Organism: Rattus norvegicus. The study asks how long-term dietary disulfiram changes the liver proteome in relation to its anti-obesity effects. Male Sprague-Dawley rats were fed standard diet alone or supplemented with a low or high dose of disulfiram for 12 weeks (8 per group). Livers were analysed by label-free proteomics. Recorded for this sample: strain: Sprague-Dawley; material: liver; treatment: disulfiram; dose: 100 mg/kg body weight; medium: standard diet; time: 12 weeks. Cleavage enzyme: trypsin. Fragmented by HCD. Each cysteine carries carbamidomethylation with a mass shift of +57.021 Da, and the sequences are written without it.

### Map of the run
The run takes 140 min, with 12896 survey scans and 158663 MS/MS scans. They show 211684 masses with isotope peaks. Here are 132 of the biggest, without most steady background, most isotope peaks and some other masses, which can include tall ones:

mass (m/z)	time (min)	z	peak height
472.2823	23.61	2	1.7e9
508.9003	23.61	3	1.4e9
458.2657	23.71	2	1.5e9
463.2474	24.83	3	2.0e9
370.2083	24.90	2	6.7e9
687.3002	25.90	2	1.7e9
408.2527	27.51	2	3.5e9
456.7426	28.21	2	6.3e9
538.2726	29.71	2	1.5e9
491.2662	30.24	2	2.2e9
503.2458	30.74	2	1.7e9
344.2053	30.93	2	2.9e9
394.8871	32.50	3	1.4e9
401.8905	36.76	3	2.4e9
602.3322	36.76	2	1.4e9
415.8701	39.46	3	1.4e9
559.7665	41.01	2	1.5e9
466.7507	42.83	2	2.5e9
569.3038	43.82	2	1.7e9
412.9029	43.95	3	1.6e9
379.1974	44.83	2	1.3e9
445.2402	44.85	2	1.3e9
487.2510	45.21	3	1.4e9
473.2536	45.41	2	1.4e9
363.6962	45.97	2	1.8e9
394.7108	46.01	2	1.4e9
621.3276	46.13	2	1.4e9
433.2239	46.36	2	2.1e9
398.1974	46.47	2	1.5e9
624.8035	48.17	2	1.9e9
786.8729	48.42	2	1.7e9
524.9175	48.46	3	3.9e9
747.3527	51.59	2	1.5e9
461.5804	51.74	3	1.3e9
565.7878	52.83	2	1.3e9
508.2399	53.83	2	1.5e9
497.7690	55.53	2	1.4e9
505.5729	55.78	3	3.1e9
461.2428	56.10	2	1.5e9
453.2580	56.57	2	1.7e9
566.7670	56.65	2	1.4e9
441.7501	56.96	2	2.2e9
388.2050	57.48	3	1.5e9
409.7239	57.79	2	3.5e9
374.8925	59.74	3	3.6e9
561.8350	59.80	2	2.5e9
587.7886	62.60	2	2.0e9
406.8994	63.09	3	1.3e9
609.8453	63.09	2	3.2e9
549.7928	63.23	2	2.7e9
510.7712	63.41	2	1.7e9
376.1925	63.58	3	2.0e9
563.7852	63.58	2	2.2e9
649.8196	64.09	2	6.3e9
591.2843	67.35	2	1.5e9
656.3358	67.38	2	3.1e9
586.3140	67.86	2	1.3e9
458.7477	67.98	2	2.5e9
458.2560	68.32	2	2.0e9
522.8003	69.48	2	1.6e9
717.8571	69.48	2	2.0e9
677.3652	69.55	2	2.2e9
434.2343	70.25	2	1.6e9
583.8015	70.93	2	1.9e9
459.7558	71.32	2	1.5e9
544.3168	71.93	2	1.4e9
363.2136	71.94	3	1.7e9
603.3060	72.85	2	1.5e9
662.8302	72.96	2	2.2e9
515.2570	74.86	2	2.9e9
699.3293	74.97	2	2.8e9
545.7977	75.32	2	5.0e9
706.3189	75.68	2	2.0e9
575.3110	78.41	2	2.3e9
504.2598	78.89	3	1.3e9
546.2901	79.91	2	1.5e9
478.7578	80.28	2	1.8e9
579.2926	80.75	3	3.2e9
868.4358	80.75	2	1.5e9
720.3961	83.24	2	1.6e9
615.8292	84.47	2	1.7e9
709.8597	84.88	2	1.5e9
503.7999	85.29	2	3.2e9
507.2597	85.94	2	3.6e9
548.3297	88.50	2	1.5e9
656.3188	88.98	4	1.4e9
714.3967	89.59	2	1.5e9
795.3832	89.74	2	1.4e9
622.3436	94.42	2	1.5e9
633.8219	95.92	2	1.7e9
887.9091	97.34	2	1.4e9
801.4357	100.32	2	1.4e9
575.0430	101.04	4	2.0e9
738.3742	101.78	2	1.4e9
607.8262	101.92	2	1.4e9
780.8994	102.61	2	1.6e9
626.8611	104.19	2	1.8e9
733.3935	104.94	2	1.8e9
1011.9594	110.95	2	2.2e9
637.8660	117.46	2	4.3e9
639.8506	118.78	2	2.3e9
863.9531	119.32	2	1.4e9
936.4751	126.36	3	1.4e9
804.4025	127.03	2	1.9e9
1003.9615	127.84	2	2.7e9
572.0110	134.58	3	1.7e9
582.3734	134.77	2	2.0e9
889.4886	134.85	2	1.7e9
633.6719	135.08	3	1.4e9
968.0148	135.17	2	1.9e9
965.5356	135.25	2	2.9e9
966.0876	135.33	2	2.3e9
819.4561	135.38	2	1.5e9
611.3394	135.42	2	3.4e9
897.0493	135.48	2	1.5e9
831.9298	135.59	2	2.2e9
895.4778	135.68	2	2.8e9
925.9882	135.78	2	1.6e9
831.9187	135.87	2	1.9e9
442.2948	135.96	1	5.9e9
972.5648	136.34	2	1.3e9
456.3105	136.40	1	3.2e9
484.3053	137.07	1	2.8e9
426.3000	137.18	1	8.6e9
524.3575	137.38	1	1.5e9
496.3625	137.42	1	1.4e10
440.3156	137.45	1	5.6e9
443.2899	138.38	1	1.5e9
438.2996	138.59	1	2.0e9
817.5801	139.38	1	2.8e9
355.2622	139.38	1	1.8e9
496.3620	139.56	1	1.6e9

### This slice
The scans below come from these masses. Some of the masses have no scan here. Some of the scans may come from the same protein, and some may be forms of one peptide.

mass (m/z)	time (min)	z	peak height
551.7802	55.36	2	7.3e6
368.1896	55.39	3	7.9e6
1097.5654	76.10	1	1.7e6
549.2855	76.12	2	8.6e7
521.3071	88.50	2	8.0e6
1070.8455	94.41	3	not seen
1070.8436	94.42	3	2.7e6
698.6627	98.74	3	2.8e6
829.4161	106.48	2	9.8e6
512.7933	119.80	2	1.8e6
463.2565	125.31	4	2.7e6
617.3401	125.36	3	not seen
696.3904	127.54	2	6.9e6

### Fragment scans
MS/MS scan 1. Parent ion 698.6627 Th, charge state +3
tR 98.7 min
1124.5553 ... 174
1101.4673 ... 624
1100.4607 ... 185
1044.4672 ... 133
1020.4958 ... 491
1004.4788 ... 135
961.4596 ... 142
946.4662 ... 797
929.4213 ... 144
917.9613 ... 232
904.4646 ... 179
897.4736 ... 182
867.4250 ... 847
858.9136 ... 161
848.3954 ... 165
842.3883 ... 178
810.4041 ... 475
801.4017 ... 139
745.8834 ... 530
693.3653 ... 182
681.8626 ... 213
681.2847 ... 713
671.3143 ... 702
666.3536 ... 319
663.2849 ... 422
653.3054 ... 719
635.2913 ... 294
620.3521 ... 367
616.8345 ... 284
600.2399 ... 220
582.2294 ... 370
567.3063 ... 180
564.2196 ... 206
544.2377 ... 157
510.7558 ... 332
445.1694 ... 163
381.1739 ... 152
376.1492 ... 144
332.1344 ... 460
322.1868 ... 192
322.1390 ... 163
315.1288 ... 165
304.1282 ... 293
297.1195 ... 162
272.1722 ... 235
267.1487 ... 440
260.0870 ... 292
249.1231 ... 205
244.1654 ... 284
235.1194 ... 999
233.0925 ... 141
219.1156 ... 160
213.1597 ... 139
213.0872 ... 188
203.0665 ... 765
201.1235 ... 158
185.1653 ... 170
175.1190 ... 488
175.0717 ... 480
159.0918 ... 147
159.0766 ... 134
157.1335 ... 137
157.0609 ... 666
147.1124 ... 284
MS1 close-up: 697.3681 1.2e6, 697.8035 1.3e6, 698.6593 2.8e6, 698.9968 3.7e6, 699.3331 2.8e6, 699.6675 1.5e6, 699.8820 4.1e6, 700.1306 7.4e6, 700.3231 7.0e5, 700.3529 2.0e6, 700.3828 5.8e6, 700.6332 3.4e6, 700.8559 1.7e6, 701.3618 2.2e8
Proposed peptide: SDGTNEEEVIREDFQGLR 99%
From: Gasdermin domain containing 1 (Predicted), isoform CRA_a (Gsdmd, A6HS22)
Interpreted peaks:
- a2, 175.0717
- y1, 175.1190
- b2, 203.0665
- b3, 260.0870
- y9²⁺, 567.3063
- y10²⁺, 616.8345
- y5, 620.3521
- y12²⁺, 745.8834
- y13-H2O²⁺, 801.4017
- y13²⁺, 810.4041
- y14-NH3²⁺, 858.9136
- y14²⁺, 867.4250
- y16²⁺, 946.4662

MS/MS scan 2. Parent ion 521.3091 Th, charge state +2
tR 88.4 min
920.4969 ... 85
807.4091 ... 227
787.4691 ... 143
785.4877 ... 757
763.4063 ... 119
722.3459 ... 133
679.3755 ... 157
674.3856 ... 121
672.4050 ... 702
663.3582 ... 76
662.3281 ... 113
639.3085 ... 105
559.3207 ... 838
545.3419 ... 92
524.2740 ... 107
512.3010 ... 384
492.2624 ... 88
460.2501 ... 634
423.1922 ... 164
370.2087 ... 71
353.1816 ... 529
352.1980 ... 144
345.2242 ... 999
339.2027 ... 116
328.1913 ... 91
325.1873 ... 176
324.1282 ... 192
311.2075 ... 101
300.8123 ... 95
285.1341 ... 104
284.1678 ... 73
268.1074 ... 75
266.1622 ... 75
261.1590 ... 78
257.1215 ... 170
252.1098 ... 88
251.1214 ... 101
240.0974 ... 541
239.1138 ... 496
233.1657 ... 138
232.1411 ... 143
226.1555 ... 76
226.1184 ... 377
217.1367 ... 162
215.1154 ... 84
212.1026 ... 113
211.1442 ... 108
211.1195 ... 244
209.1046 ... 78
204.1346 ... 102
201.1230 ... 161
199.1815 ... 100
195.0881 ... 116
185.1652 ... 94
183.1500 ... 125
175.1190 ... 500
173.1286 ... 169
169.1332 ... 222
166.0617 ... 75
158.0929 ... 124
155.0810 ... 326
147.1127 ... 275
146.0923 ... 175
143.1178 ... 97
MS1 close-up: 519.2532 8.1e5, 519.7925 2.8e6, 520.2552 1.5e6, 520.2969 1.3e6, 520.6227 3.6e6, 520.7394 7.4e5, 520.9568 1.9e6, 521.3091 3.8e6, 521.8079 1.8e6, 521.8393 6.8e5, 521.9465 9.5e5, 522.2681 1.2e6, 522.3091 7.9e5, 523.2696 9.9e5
Proposed peptide: QQLLVDIGR 99%
From: Gasdermin domain containing 1 (Predicted), isoform CRA_a (Gsdmd, A6HS22)
Interpreted peaks:
- y1-NH3, 158.0929
- y1, 175.1190
- y2-NH3, 215.1154
- y2, 232.1411
- b2-H2O, 239.1138
- b2-NH3, 240.0974
- b2, 257.1215
- y6-NH3²⁺, 328.1913
- y3, 345.2242
- b3-H2O, 352.1980
- b3-NH3, 353.1816
- b3, 370.2087
- y4, 460.2501
- prec-H2O²⁺, 512.3010
- y5, 559.3207
- y6, 672.4050
- b6-H2O, 679.3755
- y7, 785.4877

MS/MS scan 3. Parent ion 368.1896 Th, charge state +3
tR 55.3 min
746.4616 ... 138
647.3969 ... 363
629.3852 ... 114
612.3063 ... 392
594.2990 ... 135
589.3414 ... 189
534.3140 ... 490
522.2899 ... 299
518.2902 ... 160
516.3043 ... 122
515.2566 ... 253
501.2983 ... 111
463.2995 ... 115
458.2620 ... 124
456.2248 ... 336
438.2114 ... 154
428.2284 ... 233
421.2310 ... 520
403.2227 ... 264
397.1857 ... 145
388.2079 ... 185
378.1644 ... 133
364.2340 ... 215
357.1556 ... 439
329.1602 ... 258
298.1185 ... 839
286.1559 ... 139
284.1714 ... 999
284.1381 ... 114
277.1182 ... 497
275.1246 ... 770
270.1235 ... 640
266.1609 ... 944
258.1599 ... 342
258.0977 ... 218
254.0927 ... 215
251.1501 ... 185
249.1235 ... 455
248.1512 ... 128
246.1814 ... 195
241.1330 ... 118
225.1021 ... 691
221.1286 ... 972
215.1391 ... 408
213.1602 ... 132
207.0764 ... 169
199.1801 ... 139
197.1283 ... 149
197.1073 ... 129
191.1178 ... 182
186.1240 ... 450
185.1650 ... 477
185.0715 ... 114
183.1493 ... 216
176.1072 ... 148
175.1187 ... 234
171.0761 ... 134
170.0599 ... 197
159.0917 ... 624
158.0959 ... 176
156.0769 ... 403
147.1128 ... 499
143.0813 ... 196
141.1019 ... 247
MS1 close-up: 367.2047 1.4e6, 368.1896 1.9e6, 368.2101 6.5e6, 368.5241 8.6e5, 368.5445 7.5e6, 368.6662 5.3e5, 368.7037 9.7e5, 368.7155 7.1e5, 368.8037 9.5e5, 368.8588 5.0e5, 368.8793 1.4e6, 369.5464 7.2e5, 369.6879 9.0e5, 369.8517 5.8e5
Proposed peptide: TFELPSSGHK 99%
From: Gasdermin domain containing 1 (Predicted), isoform CRA_a (Gsdmd, A6HS22)
Interpreted peaks:
- y1, 147.1128
- a2, 221.1286
- b2, 249.1235
- y2-H2O, 266.1609
- y2, 284.1714
- b3, 378.1644
- y4, 428.2284
- y5, 515.2566
- y6-H2O, 594.2990
- y6, 612.3063

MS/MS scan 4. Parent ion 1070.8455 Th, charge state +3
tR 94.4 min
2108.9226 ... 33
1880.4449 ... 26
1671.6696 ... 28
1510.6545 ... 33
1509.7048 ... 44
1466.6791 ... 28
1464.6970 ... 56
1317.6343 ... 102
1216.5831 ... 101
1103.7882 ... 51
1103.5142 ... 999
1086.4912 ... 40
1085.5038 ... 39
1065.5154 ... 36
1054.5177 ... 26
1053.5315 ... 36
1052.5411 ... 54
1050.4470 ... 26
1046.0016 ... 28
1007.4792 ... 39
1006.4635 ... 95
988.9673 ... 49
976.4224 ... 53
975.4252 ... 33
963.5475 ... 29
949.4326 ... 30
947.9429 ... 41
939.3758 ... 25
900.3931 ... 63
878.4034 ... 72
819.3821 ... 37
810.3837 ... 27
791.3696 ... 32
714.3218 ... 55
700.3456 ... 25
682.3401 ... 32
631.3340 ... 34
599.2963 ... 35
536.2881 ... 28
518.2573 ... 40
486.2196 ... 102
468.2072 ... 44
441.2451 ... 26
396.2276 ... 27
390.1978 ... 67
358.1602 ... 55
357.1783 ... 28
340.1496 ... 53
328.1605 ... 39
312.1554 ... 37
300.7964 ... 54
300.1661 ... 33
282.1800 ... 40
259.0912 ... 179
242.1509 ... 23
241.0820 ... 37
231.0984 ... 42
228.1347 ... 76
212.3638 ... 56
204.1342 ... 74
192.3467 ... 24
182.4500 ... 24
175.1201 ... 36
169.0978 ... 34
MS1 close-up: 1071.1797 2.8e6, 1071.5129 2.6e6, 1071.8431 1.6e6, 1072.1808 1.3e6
Proposed peptide: EEVQITQVHSHEGSGQFTLPGASCLQGEGK 99%
From: Gasdermin domain containing 1 (Predicted), isoform CRA_a (Gsdmd, A6HS22)
Interpreted peaks:
- y2, 204.1342
- VQ internal, 228.1347
- a2, 231.0984
- b2-H2O, 241.0820
- QI internal, 242.1509
- b2, 259.0912
- b3-H2O, 340.1496
- EVQ internal, 357.1783
- b3, 358.1602
- y4, 390.1978
- b4-H2O, 468.2072
- b4, 486.2196
- y5, 518.2573
- b5, 599.2963
- y6, 631.3340
- b6-H2O, 682.3401
- b6, 700.3456
- y7, 791.3696
- b7-H2O, 810.3837
- y8, 878.4034
- y9, 949.4326
- b18-H2O²⁺, 988.9673
- y10, 1006.4635
- b19-NH3²⁺, 1046.0016
- b19²⁺, 1054.5177
- y11-H2O, 1085.5038
- y11-NH3, 1086.4912
- y11, 1103.5142
- y12, 1216.5831
- y13, 1317.6343
- y14, 1464.6970

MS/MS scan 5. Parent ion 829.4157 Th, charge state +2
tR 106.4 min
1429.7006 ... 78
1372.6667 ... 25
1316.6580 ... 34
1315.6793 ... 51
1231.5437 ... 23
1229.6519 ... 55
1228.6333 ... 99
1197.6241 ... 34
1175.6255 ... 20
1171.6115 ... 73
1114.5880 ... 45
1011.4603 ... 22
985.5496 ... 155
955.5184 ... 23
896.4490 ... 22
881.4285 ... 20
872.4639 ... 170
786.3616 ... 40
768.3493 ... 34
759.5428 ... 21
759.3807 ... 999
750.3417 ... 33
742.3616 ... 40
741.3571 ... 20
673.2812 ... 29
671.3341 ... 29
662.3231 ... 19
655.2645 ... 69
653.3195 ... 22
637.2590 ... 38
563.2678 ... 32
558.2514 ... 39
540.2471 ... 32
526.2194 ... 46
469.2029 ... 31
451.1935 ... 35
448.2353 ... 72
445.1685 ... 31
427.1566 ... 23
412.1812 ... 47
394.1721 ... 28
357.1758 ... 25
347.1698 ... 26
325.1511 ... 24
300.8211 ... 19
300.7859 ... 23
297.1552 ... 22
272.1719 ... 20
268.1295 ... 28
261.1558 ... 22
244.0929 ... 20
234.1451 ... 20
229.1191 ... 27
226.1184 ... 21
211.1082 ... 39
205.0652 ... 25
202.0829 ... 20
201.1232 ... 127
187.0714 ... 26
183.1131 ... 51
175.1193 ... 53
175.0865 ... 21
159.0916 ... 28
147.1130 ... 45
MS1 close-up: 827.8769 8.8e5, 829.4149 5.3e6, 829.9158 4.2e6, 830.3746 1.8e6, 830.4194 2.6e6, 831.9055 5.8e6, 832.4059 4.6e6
Proposed peptide: EVGGSGGELIPVDCLR 99%
From: Gasdermin domain containing 1 (Predicted), isoform CRA_a (Gsdmd, A6HS22)
Interpreted peaks:
- y1, 175.1193
- GE internal, 187.0714
- a2, 201.1232
- GGS internal, 202.0829
- b2-H2O, 211.1082
- b2, 229.1191
- GGE internal, 244.0929
- b3-H2O, 268.1295
- b4-H2O, 325.1511
- GGEL internal, 357.1758
- b5-H2O, 412.1812
- y3, 448.2353
- b6-H2O, 469.2029
- b7-H2O, 526.2194
- y4, 563.2678
- b8-H2O, 655.2645
- y5, 662.3231
- b8, 673.2812
- y6-H2O, 741.3571
- y6-NH3, 742.3616
- y6, 759.3807
- b9-H2O, 768.3493
- b9, 786.3616
- y7, 872.4639
- b10-H2O, 881.4285
- y8, 985.5496
- y9, 1114.5880
- y10, 1171.6115
- y11, 1228.6333
- y12, 1315.6793
- y13, 1372.6667
- y14, 1429.7006

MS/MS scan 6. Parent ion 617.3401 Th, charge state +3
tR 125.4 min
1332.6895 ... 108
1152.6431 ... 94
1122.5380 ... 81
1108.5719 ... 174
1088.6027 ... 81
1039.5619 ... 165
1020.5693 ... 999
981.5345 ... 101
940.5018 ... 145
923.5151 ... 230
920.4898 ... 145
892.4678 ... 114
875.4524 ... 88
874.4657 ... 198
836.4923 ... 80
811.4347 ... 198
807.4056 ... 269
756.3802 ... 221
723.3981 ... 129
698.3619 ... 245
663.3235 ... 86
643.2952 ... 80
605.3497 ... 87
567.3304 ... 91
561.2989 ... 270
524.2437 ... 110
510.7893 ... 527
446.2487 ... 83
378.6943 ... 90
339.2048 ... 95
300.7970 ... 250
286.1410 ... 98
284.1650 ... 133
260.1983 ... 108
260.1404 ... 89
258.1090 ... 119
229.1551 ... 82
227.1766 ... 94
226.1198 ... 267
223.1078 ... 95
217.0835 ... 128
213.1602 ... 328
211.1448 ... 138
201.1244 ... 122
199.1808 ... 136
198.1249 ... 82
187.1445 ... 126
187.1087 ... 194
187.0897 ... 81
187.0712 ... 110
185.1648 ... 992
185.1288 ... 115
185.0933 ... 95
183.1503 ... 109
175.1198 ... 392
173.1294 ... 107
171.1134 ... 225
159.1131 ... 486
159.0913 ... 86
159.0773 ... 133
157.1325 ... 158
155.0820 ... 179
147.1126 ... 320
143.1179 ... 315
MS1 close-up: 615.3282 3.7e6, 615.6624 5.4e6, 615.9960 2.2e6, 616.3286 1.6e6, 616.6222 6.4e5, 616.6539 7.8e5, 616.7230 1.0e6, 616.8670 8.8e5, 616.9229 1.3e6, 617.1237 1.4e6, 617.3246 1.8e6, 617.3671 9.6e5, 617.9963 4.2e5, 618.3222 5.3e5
Proposed peptide: RHDFSLLAVLHSIGER 99%
From: Gasdermin domain containing 1 (Predicted), isoform CRA_a (Gsdmd, A6HS22)
Interpreted peaks:
- y1, 175.1198
- b6²⁺, 378.6943
- y5, 561.2989
- b5, 643.2952
- y6, 698.3619
- b6, 756.3802
- y7, 811.4347
- b8, 940.5018
- y9, 981.5345
- b9, 1039.5619
- b10, 1152.6431

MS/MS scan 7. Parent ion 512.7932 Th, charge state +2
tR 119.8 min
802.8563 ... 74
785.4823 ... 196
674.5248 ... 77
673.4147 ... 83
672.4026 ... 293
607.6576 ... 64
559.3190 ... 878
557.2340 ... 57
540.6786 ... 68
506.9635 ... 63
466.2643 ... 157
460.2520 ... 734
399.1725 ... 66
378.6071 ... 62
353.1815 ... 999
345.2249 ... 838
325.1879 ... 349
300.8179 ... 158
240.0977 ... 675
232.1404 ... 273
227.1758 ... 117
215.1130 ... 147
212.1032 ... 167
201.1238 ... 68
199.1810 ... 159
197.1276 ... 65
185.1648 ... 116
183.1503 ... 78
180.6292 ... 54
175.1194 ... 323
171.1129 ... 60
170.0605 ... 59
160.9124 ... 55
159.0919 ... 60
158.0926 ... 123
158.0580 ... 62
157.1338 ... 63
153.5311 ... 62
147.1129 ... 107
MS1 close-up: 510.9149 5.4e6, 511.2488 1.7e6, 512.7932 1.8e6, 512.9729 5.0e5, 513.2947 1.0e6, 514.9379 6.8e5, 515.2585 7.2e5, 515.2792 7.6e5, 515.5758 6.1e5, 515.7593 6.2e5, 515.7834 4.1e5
Against scan 2, this peptide measures about 17.03 Da lighter. Recurring here: that scan's y1, y2, y3, y4, y5, y6 and y7. Moved by the same mass: that scan's b3 to 353.1815.
Proposed peptide: (-17.03)-QQLLVDIGR 99%
From: Gasdermin domain containing 1 (Predicted), isoform CRA_a (Gsdmd, A6HS22)
Interpreted peaks:
- y1-NH3, 158.0926
- IG internal, 171.1129
- y1, 175.1194
- LL-CO internal, 199.1810
- a2, 212.1032
- y2-NH3, 215.1130
- LL internal, 227.1758
- y2, 232.1404
- b2, 240.0977
- a3, 325.1879
- y3, 345.2249
- b3, 353.1815
- y4, 460.2520
- b4, 466.2643
- y5, 559.3190
- y6, 672.4026
- y7, 785.4823

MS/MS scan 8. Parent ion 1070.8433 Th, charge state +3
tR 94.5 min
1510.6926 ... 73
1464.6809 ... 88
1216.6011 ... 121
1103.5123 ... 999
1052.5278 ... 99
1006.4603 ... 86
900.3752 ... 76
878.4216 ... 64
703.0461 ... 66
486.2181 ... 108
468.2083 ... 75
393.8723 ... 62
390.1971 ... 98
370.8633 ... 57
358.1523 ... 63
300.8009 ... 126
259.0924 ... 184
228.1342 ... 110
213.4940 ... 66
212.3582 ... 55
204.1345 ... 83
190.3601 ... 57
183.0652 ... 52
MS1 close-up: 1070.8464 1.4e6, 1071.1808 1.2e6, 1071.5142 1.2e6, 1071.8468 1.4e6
Same precursor as scan 4 and at about the same time. Recurring here: that scan's b2, b4, y2, y4, y10, y11 and y12.
Proposed peptide: EEVQITQVHSHEGSGQFTLPGASCLQGEGK 60%
From: Gasdermin domain containing 1 (Predicted), isoform CRA_a (Gsdmd, A6HS22), if the peptide is right
Interpreted peaks:
- y2, 204.1345
- VQ internal, 228.1342
- b2, 259.0924
- y4, 390.1971
- b4-H2O, 468.2083
- b4, 486.2181
- y10, 1006.4603
- y11, 1103.5123
- y12, 1216.6011

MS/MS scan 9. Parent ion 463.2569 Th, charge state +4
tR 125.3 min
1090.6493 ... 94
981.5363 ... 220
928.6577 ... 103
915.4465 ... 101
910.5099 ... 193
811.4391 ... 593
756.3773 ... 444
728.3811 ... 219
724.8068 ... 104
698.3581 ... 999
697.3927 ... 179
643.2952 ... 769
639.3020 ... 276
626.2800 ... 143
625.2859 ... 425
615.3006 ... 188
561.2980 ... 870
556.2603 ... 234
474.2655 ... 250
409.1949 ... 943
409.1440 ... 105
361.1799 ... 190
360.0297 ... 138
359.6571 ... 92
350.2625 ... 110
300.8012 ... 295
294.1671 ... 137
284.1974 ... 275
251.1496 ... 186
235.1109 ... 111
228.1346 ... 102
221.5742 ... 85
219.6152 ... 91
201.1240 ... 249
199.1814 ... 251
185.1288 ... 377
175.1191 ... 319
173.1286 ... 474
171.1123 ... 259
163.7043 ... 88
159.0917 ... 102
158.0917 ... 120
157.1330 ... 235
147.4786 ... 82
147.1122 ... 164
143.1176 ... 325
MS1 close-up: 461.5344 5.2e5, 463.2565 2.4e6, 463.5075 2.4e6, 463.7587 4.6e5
Same neutral mass as scan 6, in a different charge state and at about the same time. The peaks in common include that scan's b5, b6, y1, y5, y6, y7 and y9.
Proposed peptide: RHDFSLLAVLHSIGER 99%
From: Gasdermin domain containing 1 (Predicted), isoform CRA_a (Gsdmd, A6HS22)
Interpreted peaks:
- AV-CO internal, 143.1176
- LA-CO internal, 157.1330
- y1-NH3, 158.0917
- AV internal, 171.1123
- SL-CO internal, 173.1286
- y1, 175.1191
- LA internal, 185.1288
- SL internal, 201.1240
- LH internal, 251.1496
- LAV internal, 284.1974
- b2, 294.1671
- y3, 361.1799
- b3, 409.1949
- y4, 474.2655
- b4, 556.2603
- y5, 561.2980
- a5, 615.3006
- b5-H2O, 625.2859
- b5, 643.2952
- y6, 698.3581
- a6, 728.3811
- b6, 756.3773
- y7, 811.4391
- y8, 910.5099
- y9, 981.5363

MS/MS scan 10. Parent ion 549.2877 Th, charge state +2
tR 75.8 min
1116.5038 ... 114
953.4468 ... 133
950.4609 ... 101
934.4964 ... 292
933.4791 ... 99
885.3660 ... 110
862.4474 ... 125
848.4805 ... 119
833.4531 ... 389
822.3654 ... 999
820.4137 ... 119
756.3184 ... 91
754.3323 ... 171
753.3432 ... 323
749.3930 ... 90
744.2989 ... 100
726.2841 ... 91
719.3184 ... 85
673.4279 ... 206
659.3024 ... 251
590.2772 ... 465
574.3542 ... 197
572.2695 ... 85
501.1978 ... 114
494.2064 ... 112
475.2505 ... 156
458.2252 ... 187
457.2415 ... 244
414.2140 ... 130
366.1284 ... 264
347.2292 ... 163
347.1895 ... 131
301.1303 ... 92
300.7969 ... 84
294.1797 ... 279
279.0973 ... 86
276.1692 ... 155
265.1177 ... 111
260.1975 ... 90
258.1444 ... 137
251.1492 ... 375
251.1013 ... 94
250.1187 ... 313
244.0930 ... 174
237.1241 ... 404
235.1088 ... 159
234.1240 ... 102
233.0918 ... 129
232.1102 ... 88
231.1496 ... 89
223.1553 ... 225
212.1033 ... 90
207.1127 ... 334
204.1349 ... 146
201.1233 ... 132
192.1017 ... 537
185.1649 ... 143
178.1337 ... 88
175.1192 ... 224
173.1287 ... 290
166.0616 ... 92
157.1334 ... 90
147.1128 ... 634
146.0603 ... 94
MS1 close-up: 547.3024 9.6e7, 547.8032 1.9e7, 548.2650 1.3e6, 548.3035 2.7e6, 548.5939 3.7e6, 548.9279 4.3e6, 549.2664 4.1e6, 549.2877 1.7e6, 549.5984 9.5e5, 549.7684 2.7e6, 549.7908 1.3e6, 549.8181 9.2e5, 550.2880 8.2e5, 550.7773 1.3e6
Proposed peptide: YTCVNLSIK 99%
From: Gasdermin domain containing 1 (Predicted), isoform CRA_a (Gsdmd, A6HS22)
Interpreted peaks:
- y1, 147.1128
- a2, 237.1241
- y2, 260.1975
- b2, 265.1177
- y3, 347.2292
- y5, 574.3542
- y6, 673.4279
- y7, 833.4531
- y8, 934.4964
Further peaks fit a co-eluting peptide: FKYSDYFK [z=2] - b2 276.1692, y2 294.1797, y3 457.2415, y4 572.2695, y5 659.3024, y6 822.3654, y7 950.4609

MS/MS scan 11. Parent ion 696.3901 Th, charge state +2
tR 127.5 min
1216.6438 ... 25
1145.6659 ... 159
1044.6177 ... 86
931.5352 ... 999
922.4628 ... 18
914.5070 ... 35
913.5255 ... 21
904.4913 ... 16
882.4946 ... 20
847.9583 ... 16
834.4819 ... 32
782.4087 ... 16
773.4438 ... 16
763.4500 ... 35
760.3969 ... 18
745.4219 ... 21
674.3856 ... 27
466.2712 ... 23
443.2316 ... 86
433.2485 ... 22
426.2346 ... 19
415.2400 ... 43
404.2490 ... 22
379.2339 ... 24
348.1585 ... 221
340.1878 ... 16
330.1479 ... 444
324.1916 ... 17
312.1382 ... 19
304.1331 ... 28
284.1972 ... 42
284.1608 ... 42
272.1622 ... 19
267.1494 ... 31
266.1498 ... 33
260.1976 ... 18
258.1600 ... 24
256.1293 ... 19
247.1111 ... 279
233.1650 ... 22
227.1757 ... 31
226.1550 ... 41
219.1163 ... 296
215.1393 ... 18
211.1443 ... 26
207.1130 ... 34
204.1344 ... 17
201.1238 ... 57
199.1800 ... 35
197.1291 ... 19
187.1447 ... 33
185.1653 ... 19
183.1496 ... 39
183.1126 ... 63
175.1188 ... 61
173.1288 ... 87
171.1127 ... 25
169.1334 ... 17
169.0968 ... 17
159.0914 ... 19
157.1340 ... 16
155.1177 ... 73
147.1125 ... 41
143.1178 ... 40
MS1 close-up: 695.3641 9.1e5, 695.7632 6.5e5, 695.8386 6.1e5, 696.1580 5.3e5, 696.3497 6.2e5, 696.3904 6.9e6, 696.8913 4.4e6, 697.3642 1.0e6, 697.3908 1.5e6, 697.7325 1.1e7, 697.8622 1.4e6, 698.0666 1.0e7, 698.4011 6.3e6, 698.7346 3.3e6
Proposed peptide: M(+15.99)VTIPAGSILAFR 99%
From: Gasdermin domain containing 1 (Predicted), isoform CRA_a (Gsdmd, A6HS22)
Interpreted peaks:
- PA internal, 169.0968
- VT-CO internal, 173.1288
- y1, 175.1188
- b2-CH4SO, 183.1126
- IP-CO internal, 183.1496
- TI-CO internal, 187.1447
- TI-H2O internal, 197.1291
- IL-CO internal, 199.1800
- VT internal, 201.1238
- IP internal, 211.1443
- TI internal, 215.1393
- a2, 219.1163
- IL internal, 227.1757
- b2, 247.1111
- b3-CH4SO, 284.1608
- b3-H2O, 330.1479
- b3, 348.1585
- PAGSI internal, 426.2346
- b4-H2O, 443.2316
- y9²⁺, 466.2712
- y7, 763.4500
- y8, 834.4819
- y9-H2O, 913.5255
- y9-NH3, 914.5070
- y9, 931.5352
- y10, 1044.6177
- y11, 1145.6659

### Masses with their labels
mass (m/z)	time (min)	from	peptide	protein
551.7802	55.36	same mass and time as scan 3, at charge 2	TFELPSSGHK	Gsdmd
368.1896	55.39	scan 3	TFELPSSGHK	Gsdmd
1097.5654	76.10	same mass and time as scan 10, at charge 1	YTCVNLSIK	Gsdmd
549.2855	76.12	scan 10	YTCVNLSIK	Gsdmd
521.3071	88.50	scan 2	QQLLVDIGR	Gsdmd
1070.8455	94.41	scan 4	EEVQITQVHSHEGSGQFTLPGASCLQGEGK	Gsdmd
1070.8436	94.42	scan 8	EEVQITQVHSHEGSGQFTLPGASCLQGEGK (uncertain)	Gsdmd, if the peptide is right
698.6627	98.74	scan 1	SDGTNEEEVIREDFQGLR	Gsdmd
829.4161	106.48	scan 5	EVGGSGGELIPVDCLR	Gsdmd
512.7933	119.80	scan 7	(-17.03)-QQLLVDIGR	Gsdmd
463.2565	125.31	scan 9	RHDFSLLAVLHSIGER	Gsdmd
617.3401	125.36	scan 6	RHDFSLLAVLHSIGER	Gsdmd
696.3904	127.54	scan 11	M(+15.99)VTIPAGSILAFR	Gsdmd

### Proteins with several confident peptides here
- Scans 1, 2, 3, 4, 5, 6, 7, 9, 10 and 11: 8 peptides of Gasdermin domain containing 1 (Predicted), isoform CRA_a (Gsdmd, A6HS22). These scans cover residues 15-30, 55-63, 169-198, 206-218, 240-249, 256-271, 276-293 and 312-320 of its 488 residues. Scan 8 may belong here too.